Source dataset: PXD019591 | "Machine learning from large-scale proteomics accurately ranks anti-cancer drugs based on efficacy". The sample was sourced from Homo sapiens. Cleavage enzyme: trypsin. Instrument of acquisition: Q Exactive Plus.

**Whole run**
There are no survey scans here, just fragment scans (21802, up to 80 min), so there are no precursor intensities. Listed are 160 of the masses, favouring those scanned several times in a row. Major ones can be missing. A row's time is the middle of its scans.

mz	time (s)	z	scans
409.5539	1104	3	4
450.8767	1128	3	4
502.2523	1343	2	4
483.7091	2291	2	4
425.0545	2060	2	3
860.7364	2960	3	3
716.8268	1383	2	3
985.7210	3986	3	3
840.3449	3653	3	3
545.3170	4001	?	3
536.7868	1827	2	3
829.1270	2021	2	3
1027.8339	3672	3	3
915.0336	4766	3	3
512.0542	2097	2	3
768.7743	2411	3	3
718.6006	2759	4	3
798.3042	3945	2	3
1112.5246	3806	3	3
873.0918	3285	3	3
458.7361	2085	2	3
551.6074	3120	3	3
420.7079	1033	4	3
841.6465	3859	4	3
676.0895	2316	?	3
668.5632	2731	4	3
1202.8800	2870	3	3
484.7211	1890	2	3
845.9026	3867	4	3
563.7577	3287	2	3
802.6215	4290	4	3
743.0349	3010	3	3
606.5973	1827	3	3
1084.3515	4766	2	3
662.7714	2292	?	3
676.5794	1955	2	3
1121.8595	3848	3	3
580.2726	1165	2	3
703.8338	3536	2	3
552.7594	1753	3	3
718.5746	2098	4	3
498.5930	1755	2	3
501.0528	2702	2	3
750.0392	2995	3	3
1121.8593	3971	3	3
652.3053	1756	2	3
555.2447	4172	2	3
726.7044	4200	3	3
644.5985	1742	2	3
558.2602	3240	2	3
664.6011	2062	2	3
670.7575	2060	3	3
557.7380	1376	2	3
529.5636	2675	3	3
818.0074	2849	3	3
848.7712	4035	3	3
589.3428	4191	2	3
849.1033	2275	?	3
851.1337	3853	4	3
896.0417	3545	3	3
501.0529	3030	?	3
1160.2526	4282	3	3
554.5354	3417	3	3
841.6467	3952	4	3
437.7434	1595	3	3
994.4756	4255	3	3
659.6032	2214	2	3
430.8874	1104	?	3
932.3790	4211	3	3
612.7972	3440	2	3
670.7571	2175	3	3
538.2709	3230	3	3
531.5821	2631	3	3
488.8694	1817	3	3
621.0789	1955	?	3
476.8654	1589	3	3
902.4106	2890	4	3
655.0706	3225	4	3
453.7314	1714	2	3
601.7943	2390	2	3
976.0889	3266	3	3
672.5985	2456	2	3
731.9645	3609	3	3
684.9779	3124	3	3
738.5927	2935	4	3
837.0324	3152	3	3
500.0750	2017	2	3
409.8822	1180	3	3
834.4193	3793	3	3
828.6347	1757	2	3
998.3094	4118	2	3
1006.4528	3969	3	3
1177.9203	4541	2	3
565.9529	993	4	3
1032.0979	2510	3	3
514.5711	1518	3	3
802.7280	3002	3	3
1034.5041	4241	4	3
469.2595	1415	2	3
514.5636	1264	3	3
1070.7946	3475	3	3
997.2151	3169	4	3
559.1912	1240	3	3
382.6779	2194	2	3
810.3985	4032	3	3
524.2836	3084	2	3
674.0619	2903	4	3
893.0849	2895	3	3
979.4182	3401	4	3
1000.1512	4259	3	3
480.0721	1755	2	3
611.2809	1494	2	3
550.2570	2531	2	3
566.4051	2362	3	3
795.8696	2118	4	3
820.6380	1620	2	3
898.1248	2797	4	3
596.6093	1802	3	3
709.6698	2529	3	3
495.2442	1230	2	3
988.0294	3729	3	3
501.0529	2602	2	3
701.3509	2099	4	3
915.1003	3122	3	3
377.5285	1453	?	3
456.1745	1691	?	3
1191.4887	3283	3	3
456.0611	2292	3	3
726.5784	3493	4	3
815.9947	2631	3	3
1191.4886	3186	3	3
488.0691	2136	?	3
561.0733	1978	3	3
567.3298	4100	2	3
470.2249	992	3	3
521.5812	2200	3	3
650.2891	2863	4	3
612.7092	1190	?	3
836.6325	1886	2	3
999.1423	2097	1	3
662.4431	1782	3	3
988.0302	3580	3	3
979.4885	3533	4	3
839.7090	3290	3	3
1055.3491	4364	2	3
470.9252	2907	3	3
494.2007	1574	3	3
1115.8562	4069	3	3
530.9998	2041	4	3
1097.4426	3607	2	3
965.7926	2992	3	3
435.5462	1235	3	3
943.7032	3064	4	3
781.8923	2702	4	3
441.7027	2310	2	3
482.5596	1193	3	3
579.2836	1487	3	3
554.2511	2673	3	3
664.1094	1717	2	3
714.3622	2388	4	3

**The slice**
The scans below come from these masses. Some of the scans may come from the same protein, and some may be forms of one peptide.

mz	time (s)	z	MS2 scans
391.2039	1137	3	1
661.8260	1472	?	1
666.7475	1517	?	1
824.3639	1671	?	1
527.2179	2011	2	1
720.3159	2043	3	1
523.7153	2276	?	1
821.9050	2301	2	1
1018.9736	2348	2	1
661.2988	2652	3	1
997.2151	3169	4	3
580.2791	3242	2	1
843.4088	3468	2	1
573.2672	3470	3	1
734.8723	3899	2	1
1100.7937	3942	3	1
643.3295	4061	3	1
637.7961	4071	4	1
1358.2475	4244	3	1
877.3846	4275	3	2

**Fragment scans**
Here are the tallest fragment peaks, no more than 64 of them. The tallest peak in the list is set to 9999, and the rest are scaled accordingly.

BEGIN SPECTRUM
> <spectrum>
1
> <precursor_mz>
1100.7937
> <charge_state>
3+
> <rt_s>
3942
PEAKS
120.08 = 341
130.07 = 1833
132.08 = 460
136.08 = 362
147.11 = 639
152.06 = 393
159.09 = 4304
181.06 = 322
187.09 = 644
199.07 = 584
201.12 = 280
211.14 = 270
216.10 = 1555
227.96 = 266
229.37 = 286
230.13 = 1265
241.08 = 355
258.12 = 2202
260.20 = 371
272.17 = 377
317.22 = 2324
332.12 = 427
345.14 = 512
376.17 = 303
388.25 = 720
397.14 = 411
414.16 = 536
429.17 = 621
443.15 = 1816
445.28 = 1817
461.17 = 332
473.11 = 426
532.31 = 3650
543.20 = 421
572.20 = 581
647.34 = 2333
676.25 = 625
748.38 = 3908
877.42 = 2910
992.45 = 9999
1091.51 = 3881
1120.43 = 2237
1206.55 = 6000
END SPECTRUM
Fragment annotation:
992.45	y10
1206.55	y12
159.09	W immonium
748.38	y8
1091.51	y11
532.31	y6
877.42	y9
647.34	y7
317.22	y3
1120.43	b11-NH3
258.12	b2
445.28	y5
216.10	internal GGT
230.13	a2
388.25	y4
147.11	y1
345.14	internal QES
260.20	y2
136.08	Y immonium
120.08	F immonium
Likeliest peptide: WAYNNSDGGTAWIS(+79.97)QESFDVDETDSGAGLK, 45%; else WAYNNSDGGTAWISQES(+79.97)FDVDETDSGAGLK, 30%; else WAYNNS(+79.97)DGGTAWISQESFDVDETDSGAGLK, 5%
Source protein: DNA fragmentation factor subunit alpha (DFFA, O00273)

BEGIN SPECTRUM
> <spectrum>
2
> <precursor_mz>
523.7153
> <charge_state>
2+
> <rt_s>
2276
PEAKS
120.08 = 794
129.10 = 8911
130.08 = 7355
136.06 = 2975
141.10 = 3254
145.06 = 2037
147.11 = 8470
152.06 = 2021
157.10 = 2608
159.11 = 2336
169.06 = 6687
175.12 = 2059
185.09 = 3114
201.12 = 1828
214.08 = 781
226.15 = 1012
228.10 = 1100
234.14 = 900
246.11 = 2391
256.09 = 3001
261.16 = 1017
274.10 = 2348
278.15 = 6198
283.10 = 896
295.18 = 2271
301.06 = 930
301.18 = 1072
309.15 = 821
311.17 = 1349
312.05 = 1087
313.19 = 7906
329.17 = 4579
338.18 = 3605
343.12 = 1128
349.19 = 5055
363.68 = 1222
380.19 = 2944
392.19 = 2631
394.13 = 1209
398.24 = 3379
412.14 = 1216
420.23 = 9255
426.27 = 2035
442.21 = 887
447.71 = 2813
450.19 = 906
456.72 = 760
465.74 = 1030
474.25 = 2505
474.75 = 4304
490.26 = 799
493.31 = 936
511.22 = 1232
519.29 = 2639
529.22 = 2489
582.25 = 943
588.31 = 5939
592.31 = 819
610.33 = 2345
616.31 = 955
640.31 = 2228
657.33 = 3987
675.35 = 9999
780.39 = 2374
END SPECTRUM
Fragment annotation:
675.35	y7-H3PO4
420.23	y4
129.10	y1-H2O
147.11	y1
169.06	b2-H2O
278.15	y2
588.31	y6-H3PO4
349.19	y3
338.18	y7-H3PO4++
256.09	b3-H2O
519.29	y5
529.22	b6-H3PO4
246.11	a3
274.10	b3
343.12	b4-H2O
450.19	y9-H2O++
Likeliest peptide: (+42.01)-SGSSS(+79.97)VAAMK, 95%
Source protein: Guanine nucleotide-binding protein G(I)/G(S)/G(O) subunit gamma-5 (GNG5, P63218)

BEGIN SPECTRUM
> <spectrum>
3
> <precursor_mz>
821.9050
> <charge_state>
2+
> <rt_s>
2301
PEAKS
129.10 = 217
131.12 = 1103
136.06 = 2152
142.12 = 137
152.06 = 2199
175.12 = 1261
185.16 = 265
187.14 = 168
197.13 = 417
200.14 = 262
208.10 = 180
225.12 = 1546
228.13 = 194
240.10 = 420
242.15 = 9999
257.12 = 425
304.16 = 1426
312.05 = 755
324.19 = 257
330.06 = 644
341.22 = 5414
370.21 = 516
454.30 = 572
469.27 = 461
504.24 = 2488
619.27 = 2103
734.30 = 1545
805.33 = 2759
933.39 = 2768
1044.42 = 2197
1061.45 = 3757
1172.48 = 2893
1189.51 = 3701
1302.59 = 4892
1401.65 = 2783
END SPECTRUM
Fragment annotation:
242.15	b2
341.22	b3
1302.59	y11
1061.45	y9
1189.51	y10
1172.48	y10-NH3
1401.65	y12
933.39	y8
805.33	y7
504.24	y4
1044.42	y9-NH3
619.27	y5
225.12	b2-NH3
734.30	y6
304.16	y2
175.12	y1
454.30	b4
370.21	internal LQQ
469.27	internal QVLQ
257.12	internal QQ
200.14	internal QV-CO
324.19	b3-NH3
228.13	internal QV
Likeliest peptide: IQVLQQQADDAEER, 99%
Source protein: Isoform 2 of Tropomyosin alpha-3 chain (TPM3, P06753-2) (or a close relative)

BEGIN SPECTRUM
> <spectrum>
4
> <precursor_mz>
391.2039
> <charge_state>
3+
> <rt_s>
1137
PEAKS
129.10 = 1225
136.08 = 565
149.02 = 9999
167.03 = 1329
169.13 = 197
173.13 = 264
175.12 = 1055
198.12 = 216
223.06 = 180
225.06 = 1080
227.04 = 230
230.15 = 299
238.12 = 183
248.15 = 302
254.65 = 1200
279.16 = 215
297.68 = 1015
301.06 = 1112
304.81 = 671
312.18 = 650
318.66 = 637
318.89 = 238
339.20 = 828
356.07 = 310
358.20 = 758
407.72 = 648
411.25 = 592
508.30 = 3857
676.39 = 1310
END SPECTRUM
Fragment annotation:
508.30	y4
676.39	y6
254.65	y4++
175.12	y1
312.18	y2
411.25	y3
248.15	b5-H3PO4++
173.13	a2
Likeliest peptide: VTKS(+79.97)PAPVHR, 90%; else VT(+79.97)KSPAPVHR, 10%
Source protein: Eukaryotic translation initiation factor 4E transporter (EIF4ENIF1, Q9NRA8)

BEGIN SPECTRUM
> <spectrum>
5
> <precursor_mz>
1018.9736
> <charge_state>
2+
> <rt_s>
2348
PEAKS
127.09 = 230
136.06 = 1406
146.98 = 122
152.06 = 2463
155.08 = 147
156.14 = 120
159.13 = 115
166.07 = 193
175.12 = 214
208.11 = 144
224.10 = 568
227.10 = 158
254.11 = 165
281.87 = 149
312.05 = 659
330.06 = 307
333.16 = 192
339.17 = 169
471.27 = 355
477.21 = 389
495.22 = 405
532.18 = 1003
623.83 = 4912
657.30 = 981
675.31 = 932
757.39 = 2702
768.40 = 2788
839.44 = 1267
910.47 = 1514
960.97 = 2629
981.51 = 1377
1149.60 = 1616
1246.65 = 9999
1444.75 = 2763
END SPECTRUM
Fragment annotation:
1246.65	y13
623.83	y13++
768.40	y7
1444.75	y15
757.39	y16-H3PO4++
1149.60	y12
910.47	y9
981.51	y10
839.44	y8
224.10	b3-H2O
495.22	b6-H3PO4
471.27	y4
127.09	a2
175.12	y1
339.17	b4
155.08	b2
Likeliest peptide: GPSPSS(+79.97)PTPPAAAAPAEQAPR, 90%
Source protein: Glucocorticoid-induced transcript 1 protein (GLCCI1, Q86VQ1)

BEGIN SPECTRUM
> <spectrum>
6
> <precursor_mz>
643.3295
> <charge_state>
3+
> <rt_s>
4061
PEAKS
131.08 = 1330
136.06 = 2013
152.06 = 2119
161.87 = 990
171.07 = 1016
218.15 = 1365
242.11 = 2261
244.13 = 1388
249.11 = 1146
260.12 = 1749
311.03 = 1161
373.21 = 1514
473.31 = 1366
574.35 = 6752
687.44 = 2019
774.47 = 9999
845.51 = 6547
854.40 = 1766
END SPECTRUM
Fragment annotation:
774.47	y8
574.35	y6
845.51	y9
242.11	b3-H2O
687.44	y7
260.12	b3
373.21	b4
244.13	internal TAA
473.31	y5
218.15	y2
131.08	a2
Likeliest peptide: SATLSGS(+79.97)ATNLASLTAALAK, 50%; else SATLSGSAT(+79.97)NLASLTAALAK, 25%; else SATLS(+79.97)GSATNLASLTAALAK, 15%
Source protein: Kinesin-like protein KIF13B (KIF13B, Q9NQT8)

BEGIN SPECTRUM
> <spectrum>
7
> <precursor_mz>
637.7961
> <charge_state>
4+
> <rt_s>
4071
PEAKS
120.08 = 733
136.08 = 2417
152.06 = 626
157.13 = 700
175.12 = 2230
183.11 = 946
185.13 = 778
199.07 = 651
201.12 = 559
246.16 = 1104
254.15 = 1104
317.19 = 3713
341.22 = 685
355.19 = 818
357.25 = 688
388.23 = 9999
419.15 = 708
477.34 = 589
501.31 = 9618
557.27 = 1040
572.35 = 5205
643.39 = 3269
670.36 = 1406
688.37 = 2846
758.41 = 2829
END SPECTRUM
Fragment annotation:
388.23	y4
501.31	y5
572.35	y6
317.19	y3
643.39	y7
688.37	b7
758.41	y8
136.08	Y immonium
175.12	y1
670.36	b7-H2O
246.16	y2
254.15	b3-H2O
183.11	b2-H2O
185.13	internal AI
157.13	internal AI-CO
201.12	b2
Likeliest peptide: LSAITMALQYGSES(+79.97)EEDAALAAAR, 40%; else LSAITMALQYGS(+79.97)ESEEDAALAAAR, 35%; else LS(+79.97)AITMALQYGSESEEDAALAAAR, 5%; else LSAITMALQY(+79.97)GSESEEDAALAAAR, 5%
Source protein: Protein polybromo-1 (PBRM1, Q86U86)

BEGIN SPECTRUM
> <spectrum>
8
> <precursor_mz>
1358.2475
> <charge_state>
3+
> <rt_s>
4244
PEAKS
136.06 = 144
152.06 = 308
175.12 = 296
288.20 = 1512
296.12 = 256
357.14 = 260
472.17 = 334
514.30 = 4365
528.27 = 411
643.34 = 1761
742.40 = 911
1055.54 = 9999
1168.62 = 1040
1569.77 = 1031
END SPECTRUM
Fragment annotation:
1055.54	y9
514.30	y4
643.34	y5
288.20	y2
1168.62	y10
1569.77	y14
742.40	y6
528.27	y9++
472.17	internal PSGDD
175.12	y1
357.14	internal PSGD
Likeliest peptide: GDSEDGS(+79.97)PSGTNAETPSGDDFSLSLADTNLPSEVEPELR, 20%; else GDSEDGSPSGTNAET(+79.97)PSGDDFSLSLADTNLPSEVEPELR, 10%; else GDSEDGSPSGTNAETPSGDDFSLS(+79.97)LADTNLPSEVEPELR, 5%
Source protein: Protein Njmu-R1 (C17orf75, Q9HAS0), if the peptide is right

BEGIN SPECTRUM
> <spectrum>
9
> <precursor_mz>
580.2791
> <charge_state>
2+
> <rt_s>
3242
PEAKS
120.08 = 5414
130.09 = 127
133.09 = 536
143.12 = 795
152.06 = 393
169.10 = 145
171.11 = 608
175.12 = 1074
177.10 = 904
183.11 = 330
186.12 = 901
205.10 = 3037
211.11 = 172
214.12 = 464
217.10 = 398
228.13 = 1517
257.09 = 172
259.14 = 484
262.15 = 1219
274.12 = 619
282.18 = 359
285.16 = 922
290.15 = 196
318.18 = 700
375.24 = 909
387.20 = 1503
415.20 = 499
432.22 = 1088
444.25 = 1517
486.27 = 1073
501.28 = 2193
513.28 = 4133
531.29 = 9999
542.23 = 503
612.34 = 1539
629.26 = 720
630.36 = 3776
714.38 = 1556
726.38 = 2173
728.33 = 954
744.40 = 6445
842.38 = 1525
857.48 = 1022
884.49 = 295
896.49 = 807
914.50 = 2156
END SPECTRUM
Fragment annotation:
531.29	b5
744.40	y7-H3PO4
120.08	F immonium
513.28	b5-H2O
630.36	y6-H3PO4
205.10	b2
914.50	y9-H3PO4
842.38	y7
228.13	internal LN
444.25	y4-H3PO4
262.15	y2
432.22	b4
175.12	y1
857.48	y8-H3PO4
728.33	y6
285.16	internal GLN
375.24	y3
177.10	a2
186.12	internal NV-CO
143.12	internal GL-CO
629.26	y5
318.18	b3
171.11	internal GL
542.23	y4
415.20	b4-NH3
214.12	internal NV
Likeliest peptide: FGLNVSS(+79.97)ISR, 98%
Source protein: SAP domain-containing ribonucleoprotein (SARNP, P82979)

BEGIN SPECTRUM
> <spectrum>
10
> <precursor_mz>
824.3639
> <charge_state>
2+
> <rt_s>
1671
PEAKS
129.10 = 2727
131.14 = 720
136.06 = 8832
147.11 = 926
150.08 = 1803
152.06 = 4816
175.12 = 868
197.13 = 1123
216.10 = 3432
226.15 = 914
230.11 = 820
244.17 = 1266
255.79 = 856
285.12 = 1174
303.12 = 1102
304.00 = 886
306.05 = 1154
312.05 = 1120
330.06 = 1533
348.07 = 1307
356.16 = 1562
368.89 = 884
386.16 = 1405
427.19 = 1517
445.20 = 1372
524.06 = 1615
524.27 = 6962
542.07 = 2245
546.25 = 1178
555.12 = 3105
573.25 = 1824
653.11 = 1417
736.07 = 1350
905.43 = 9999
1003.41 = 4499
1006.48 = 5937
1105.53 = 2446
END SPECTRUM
Fragment annotation:
905.43	y9-H3PO4
1006.48	y10-H3PO4
1003.41	y9
216.10	b2
1105.53	y11-H3PO4
356.16	b4-H2O
427.19	b5-H2O
445.20	b5
285.12	b3-H2O
303.12	b3
175.12	y1
230.11	internal SAA
Likeliest peptide: SQSAAVTPSSTTS(+79.97)STR, 20%; else SQSAAVTPSSTTSS(+79.97)TR, 20%; else SQSAAVTPSS(+79.97)TTSSTR, 15%; else SQSAAVTPSSTTSST(+79.97)R, 10%
Source protein: Proteasomal ubiquitin receptor ADRM1 (ADRM1, Q16186), if the peptide is right

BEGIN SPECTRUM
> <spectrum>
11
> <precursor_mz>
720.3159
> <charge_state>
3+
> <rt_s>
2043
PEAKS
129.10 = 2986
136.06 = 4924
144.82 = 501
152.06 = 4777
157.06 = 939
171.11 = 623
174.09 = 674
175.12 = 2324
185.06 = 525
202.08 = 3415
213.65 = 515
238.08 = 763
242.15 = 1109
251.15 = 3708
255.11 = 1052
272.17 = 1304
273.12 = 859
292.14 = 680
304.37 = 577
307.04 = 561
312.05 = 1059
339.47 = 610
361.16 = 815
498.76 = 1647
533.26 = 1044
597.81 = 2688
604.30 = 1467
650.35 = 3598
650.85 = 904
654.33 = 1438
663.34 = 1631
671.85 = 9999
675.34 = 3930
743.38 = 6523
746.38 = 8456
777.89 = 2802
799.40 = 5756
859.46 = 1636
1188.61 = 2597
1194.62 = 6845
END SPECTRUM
Fragment annotation: none
Likeliest peptide: no reliable match

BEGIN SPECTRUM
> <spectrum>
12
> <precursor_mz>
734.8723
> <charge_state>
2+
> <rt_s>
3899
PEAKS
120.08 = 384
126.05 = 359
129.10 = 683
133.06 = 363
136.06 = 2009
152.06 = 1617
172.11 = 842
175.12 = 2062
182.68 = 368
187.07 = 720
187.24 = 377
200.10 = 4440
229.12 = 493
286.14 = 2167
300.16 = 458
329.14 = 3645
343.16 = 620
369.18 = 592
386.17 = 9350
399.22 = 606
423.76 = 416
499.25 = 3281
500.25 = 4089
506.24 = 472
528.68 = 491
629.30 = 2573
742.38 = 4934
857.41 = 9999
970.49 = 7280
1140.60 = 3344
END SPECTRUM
Fragment annotation:
857.41	y7
386.17	b4
970.49	y8
742.38	y6
200.10	b2
500.25	y4
329.14	b3
1140.60	y10
499.25	b5
629.30	y5
286.14	internal VEG
175.12	y1
172.11	a2
187.07	internal EG
399.22	internal VEGL
369.18	y3-NH3
229.12	internal VE
300.16	internal EGL
Likeliest peptide: (+43.01)-GVEGLIDIENPNR, 90%
Source protein: 28 kDa heat- and acid-stable phosphoprotein (PDAP1, Q13442)

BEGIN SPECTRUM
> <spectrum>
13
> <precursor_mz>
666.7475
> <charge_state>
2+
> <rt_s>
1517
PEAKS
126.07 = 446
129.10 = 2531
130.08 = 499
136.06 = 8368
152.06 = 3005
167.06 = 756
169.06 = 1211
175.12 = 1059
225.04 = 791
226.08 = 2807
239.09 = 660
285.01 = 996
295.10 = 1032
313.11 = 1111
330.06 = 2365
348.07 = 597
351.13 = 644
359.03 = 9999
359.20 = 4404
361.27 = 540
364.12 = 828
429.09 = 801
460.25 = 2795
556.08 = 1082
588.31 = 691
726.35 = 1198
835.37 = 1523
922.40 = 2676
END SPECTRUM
Fragment annotation:
359.20	y3
226.08	b3-H3PO4
460.25	y4
922.40	y8
835.37	y7
169.06	b2-H3PO4
313.11	b4-H3PO4
175.12	y1
588.31	y5
Likeliest peptide: (+42.01)-S(+79.97)GGSSC(+57.02)SQTPSR, 95%
Source protein: Eukaryotic translation initiation factor 4E-binding protein 1 (EIF4EBP1, Q13541)

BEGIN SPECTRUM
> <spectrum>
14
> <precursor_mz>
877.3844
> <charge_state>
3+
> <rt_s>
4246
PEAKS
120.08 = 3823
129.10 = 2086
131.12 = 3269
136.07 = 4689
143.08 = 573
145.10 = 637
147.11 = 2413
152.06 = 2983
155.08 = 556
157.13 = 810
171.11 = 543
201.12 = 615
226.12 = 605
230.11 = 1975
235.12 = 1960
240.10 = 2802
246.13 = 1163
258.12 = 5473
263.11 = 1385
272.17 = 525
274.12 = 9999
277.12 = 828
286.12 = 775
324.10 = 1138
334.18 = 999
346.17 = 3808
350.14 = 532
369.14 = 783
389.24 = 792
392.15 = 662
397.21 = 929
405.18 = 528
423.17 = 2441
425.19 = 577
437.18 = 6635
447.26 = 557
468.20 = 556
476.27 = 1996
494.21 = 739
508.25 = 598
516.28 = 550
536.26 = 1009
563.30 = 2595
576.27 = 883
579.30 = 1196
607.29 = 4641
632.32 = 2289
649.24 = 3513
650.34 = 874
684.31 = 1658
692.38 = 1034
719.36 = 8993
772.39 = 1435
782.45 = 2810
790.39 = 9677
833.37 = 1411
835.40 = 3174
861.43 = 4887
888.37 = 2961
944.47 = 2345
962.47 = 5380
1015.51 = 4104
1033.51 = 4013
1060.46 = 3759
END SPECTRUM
Fragment annotation:
274.12	b2
790.39	y8-H3PO4
719.36	y7-H3PO4
437.18	b3
962.47	y10-H3PO4
861.43	y9-H3PO4
136.07	Y immonium
607.29	b5
1033.51	y11-H3PO4
120.08	F immonium
1060.46	y10
835.40	b7
888.37	y8
563.30	y5
423.17	internal C(+57.02)YV
147.11	y1
632.32	y6-H3PO4
129.10	y1-H2O
476.27	y4
230.11	internal AAS
579.30	a5
246.13	a2
324.10	internal C(+57.02)Y
536.26	b4
334.18	internal YVA
277.12	internal FE
389.24	y3
494.21	internal C(+57.02)YVA
392.15	internal DFE
201.12	internal SL
143.08	internal AA
447.26	internal YVAL
171.11	internal VA
405.18	internal FEQ
Likeliest peptide: LC(+57.02)YVALDFEQEMATAASS(+79.97)SSLEK, 75%; else LC(+57.02)YVALDFEQEMATAAS(+79.97)SSSLEK, 20%
Source protein: Actin, cytoplasmic 2 (ACTG1, P63261) (or a close relative)

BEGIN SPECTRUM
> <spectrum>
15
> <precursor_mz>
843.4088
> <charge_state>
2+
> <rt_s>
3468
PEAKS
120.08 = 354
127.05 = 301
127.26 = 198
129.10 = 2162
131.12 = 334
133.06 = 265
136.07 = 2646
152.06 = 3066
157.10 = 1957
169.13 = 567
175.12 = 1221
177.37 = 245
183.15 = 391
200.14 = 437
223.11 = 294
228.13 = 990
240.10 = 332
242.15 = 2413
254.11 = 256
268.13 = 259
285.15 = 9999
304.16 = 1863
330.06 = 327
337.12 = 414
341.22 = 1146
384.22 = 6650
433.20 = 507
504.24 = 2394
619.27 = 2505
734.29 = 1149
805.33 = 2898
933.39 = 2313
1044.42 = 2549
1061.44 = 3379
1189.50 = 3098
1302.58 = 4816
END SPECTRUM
Relative to scan 3, the neutral mass is about 43.01 Da heavier. Recurring here: that scan's y4, y5, y6, y7, y8, y9, y10 and y11. Shifted by that mass: scan 3's b2 to 285.15, b3 to 384.22.
Fragment annotation:
285.15	b2
384.22	b3
1302.58	y11
1061.44	y9
1189.50	y10
805.33	y7
1044.42	y9-NH3
619.27	y5
242.15	internal LQ
504.24	y4
933.39	y8
129.10	a1
157.10	b1
304.16	y2
175.12	y1
734.29	y6
341.22	internal QVL
228.13	internal QV
433.20	y3
200.14	internal QV-CO
268.13	b2-NH3
Likeliest peptide: (+43.01)-IQVLQQQADDAEER, 90%
Source protein: Isoform 2 of Tropomyosin alpha-3 chain (TPM3, P06753-2) (or a close relative)

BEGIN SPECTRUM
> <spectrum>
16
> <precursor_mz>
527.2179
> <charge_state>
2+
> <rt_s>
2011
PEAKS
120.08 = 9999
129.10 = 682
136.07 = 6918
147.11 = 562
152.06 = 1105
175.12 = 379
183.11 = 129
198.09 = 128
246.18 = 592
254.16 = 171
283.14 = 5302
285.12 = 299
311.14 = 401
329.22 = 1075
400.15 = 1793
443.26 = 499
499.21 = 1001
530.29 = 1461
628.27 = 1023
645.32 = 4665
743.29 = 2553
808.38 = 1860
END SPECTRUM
Fragment annotation:
120.08	F immonium
136.07	Y immonium
283.14	a2
645.32	y6-H3PO4
743.29	y6
808.38	y7-H3PO4
530.29	y5-H3PO4
329.22	y3-H3PO4
628.27	y5
129.10	y1-H2O
246.18	y2
147.11	y1
443.26	y4-H3PO4
311.14	b2
Likeliest peptide: FYDSNT(+79.97)VK, 95%
Source protein: Serine/threonine-protein kinase PAK 2 (PAK2, Q13177)

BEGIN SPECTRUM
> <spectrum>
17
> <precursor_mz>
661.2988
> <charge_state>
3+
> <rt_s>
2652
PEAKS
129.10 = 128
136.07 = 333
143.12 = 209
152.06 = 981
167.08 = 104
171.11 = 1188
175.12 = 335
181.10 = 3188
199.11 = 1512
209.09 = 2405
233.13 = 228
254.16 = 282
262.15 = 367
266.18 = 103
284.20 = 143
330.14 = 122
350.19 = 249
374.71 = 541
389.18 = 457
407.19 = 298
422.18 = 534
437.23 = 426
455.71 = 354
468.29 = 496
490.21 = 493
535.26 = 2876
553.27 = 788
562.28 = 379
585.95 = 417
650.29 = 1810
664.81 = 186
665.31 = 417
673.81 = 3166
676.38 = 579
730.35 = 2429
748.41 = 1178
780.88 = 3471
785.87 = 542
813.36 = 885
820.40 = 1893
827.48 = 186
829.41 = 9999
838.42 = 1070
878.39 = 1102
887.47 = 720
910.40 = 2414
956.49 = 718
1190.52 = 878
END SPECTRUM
Fragment annotation:
829.41	y14-H3PO4++
780.88	y13-H3PO4++
673.81	y11-H3PO4++
535.26	y4
730.35	y12-H3PO4++
910.40	y7
209.09	b2-H2O
650.29	y5
199.11	a2
878.39	y14++
813.36	y6
1190.52	y10-H3PO4
887.47	b8-H2O
676.38	b6-H2O
422.18	y3
468.29	internal PTIR
490.21	y8-H3PO4++
262.15	y2
455.71	y7++
175.12	y1
407.19	b4-H2O
254.16	internal RP
Likeliest peptide: EPPTIRPNS(+79.97)PYDLC(+57.02)SR, 99%
Source protein: Ubiquitin carboxyl-terminal hydrolase 28 (USP28, Q96RU2)

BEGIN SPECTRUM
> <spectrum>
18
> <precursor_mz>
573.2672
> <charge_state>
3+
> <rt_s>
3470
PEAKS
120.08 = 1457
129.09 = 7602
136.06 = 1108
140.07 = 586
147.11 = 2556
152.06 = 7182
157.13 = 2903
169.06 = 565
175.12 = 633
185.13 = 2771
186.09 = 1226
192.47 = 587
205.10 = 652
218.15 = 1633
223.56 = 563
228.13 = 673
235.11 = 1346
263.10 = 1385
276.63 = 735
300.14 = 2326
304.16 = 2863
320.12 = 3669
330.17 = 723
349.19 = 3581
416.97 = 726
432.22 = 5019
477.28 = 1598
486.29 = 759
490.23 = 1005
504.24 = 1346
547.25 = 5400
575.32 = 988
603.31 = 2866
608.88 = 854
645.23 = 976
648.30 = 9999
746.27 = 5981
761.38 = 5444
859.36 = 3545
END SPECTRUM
Fragment annotation:
648.30	y6-H3PO4
746.27	y6
761.38	y7-H3PO4
547.25	y5-H3PO4
432.22	y4-H3PO4
320.12	internal DFG
349.19	y3
859.36	y7
157.13	a2
603.31	b6
304.16	internal FGV
185.13	b2
147.11	y1
218.15	y2
120.08	F immonium
263.10	internal DF
235.11	internal DF-CO
504.24	b5
186.09	internal GQ
575.32	a6
645.23	y5
228.13	internal GVA
205.10	internal FG
Likeliest peptide: LADFGVAGQLTDT(+79.97)MAK, 99%
Source protein: Serine/threonine-protein kinase 4 (STK4, Q13043) (or a close relative)

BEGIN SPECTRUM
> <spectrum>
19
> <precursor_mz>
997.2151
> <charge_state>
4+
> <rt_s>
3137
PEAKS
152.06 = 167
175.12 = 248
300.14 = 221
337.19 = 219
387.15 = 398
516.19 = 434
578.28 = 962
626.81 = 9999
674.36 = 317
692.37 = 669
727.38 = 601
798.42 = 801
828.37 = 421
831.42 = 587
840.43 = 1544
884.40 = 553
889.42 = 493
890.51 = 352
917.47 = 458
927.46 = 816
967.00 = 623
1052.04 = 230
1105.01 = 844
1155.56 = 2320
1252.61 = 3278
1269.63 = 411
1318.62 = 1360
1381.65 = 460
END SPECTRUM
Fragment annotation:
626.81	y11++
1252.61	y11
1155.56	y10
840.43	b15-H3PO4++
1318.62	b25-H3PO4++
578.28	y10++
1105.01	y21++
927.46	y8
798.42	y7
967.00	b18-H3PO4++
727.38	y6
884.40	y16++
889.42	b15++
1381.65	y12
917.47	b17-H3PO4++
516.19	internal PSSDE
387.15	internal PSSD
175.12	y1
Likeliest peptide: NS(+79.97)PVTKT(+79.97)PPRDLPTIPGVTSPSSDEPPMEASQSHLR, 65%; else NS(+79.97)PVT(+79.97)KTPPRDLPTIPGVTSPSSDEPPMEASQSHLR, 15%
Source protein: Eukaryotic translation initiation factor 4E-binding protein 1 (EIF4EBP1, Q13541), if the peptide is right

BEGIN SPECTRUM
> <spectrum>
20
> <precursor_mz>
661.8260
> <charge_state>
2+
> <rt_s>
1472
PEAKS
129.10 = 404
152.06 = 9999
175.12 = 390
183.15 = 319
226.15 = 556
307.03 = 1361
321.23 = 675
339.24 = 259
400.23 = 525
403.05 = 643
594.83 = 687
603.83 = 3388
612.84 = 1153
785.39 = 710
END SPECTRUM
Fragment annotation:
612.84	precursor-H3PO4++
321.23	b3-H2O
226.15	b2
175.12	y1
339.24	b3
Likeliest peptide: KPLS(+79.97)REDEIR, 70%; else KPLT(+79.97)SSSAAPQR, 10%
Source protein: Zinc finger protein Helios (IKZF2, Q9UKS7), if the peptide is right

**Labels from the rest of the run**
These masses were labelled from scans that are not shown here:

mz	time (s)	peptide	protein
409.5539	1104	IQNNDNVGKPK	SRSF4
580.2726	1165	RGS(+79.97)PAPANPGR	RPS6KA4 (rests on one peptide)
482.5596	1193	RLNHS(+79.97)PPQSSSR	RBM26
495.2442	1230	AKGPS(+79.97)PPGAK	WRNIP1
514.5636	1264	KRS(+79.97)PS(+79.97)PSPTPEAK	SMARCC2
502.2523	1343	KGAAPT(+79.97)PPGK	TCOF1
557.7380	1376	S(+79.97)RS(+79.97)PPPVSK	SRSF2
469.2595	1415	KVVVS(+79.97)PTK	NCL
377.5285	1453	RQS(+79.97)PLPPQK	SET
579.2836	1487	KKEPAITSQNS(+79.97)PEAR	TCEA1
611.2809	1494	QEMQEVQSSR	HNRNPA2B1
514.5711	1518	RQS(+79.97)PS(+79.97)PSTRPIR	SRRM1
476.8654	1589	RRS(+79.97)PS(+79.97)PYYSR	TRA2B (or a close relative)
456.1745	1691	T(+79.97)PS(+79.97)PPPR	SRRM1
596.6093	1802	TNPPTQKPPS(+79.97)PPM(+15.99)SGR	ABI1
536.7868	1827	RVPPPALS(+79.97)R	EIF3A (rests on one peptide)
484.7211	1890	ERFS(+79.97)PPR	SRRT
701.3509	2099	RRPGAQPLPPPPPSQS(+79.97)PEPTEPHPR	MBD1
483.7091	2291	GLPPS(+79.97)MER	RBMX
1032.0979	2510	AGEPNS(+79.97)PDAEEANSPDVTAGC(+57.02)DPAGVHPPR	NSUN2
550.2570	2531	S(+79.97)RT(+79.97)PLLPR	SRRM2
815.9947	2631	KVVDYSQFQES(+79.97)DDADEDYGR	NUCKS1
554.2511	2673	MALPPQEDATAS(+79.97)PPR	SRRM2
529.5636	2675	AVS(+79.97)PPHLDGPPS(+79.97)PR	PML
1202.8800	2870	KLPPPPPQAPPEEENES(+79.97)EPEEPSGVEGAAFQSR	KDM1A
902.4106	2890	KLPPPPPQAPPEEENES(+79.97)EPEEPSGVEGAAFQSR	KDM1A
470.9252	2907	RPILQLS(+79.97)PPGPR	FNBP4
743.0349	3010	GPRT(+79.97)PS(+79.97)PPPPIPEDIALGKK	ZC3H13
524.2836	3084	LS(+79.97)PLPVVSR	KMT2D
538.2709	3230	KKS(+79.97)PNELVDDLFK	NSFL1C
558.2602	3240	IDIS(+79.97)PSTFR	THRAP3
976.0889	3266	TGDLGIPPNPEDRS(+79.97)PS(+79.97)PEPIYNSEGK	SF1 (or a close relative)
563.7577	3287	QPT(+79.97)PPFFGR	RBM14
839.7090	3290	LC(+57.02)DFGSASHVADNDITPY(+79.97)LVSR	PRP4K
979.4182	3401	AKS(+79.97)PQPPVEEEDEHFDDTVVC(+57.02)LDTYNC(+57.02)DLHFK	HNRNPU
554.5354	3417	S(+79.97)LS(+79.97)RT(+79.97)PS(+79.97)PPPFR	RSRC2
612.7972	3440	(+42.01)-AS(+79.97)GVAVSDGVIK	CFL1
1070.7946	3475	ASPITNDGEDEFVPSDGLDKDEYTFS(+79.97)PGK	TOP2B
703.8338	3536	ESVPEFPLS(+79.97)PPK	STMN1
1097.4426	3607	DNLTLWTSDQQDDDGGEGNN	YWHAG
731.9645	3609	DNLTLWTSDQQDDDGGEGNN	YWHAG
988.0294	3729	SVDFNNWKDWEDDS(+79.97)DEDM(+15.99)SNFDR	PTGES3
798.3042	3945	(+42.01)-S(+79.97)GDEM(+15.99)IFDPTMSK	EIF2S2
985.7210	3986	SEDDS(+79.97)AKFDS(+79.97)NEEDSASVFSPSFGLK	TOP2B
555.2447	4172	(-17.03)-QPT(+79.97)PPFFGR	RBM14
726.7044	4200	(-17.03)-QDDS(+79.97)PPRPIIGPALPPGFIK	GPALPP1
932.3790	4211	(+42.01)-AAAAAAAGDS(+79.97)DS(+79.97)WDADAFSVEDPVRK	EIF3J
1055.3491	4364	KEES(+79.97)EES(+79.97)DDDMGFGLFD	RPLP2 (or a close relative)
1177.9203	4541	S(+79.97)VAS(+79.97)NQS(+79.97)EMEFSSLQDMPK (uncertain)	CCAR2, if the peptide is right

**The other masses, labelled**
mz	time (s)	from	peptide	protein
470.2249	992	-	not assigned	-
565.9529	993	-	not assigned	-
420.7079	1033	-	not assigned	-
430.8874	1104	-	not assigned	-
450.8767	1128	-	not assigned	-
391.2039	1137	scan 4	VTKS(+79.97)PAPVHR (site uncertain)	EIF4ENIF1
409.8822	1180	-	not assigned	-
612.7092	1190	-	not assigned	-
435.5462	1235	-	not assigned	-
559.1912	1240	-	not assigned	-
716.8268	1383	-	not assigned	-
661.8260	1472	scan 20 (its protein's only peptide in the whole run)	KPLS(+79.97)REDEIR (uncertain)	IKZF2, if the peptide is right (rests on one peptide)
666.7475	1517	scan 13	(+42.01)-S(+79.97)GGSSC(+57.02)SQTPSR	EIF4EBP1
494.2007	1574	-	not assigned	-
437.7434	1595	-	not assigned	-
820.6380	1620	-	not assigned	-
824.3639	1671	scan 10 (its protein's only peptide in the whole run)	SQSAAVTPSSTTS(+79.97)STR (only a guess)	ADRM1, if the peptide is right (rests on one peptide)
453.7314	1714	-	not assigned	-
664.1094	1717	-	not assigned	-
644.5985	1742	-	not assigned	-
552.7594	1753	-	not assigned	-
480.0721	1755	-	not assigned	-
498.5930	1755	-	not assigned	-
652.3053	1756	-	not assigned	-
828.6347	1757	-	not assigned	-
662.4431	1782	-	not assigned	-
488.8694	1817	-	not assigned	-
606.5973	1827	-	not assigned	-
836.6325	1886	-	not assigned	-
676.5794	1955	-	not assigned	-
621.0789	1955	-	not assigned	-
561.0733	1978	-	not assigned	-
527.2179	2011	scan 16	FYDSNT(+79.97)VK	PAK2
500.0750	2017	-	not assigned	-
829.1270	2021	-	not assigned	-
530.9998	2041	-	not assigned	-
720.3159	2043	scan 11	not assigned	-
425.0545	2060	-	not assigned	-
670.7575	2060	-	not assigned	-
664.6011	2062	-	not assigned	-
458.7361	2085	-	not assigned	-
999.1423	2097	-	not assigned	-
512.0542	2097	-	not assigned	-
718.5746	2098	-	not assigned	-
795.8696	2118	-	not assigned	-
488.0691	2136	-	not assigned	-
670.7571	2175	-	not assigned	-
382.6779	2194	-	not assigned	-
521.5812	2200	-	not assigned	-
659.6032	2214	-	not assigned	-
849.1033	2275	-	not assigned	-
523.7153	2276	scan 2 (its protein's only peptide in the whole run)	(+42.01)-SGSSS(+79.97)VAAMK	GNG5 (rests on one peptide)
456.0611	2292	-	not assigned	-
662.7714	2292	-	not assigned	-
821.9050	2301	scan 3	IQVLQQQADDAEER	TPM3 (or a close relative)
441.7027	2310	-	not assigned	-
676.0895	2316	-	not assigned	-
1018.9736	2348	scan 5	GPSPSS(+79.97)PTPPAAAAPAEQAPR	GLCCI1
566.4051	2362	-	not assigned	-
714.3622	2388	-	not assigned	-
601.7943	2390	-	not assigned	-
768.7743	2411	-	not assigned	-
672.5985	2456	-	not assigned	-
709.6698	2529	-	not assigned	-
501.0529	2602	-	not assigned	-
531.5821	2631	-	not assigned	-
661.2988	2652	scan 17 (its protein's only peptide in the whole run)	EPPTIRPNS(+79.97)PYDLC(+57.02)SR	USP28 (rests on one peptide)
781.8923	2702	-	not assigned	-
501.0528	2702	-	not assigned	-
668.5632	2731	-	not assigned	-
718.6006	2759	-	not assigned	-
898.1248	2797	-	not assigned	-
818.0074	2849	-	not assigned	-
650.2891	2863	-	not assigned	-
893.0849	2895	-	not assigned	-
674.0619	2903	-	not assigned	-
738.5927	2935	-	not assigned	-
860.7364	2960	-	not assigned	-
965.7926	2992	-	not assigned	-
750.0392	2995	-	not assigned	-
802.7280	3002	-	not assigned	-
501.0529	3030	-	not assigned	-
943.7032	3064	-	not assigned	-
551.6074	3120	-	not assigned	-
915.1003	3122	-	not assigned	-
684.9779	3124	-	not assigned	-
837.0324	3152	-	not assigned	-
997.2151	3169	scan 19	NS(+79.97)PVTKT(+79.97)PPRDLPTIPGVTSPSSDEPPMEASQSHLR (uncertain)	EIF4EBP1, if the peptide is right
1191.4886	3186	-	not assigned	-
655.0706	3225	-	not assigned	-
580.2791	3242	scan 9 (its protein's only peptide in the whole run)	FGLNVSS(+79.97)ISR	SARNP (rests on one peptide)
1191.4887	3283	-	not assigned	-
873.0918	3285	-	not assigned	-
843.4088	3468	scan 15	(+43.01)-IQVLQQQADDAEER	TPM3 (or a close relative)
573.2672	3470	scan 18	LADFGVAGQLTDT(+79.97)MAK	STK4 (or a close relative)
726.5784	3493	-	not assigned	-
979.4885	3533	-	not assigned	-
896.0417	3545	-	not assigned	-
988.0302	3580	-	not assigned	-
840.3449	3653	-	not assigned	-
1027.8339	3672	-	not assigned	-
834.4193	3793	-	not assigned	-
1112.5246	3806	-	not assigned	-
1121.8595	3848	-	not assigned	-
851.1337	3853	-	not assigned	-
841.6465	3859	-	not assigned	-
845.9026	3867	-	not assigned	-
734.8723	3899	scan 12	(+43.01)-GVEGLIDIENPNR	PDAP1
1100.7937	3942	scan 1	WAYNNSDGGTAWIS(+79.97)QESFDVDETDSGAGLK (site uncertain)	DFFA
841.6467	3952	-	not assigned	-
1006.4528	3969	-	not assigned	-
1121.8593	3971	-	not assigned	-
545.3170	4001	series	likely a PEG-type polymer or detergent, in a series 44.026 Da apart in neutral mass	-
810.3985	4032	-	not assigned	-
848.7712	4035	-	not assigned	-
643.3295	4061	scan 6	SATLSGS(+79.97)ATNLASLTAALAK (site uncertain)	KIF13B
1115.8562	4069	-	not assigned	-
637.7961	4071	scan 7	LSAITMALQYGSES(+79.97)EEDAALAAAR (site uncertain)	PBRM1
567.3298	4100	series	likely a PEG-type polymer or detergent, in a series 44.026 Da apart in neutral mass	-
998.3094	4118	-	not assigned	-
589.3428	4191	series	likely a PEG-type polymer or detergent, in a series 44.026 Da apart in neutral mass	-
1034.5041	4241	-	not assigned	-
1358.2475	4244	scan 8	GDSEDGS(+79.97)PSGTNAETPSGDDFSLSLADTNLPSEVEPELR (only a guess)	C17orf75, if the peptide is right
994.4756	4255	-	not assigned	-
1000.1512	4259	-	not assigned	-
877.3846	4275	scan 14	LC(+57.02)YVALDFEQEMATAASS(+79.97)SSLEK (site uncertain)	ACTG1 (or a close relative)
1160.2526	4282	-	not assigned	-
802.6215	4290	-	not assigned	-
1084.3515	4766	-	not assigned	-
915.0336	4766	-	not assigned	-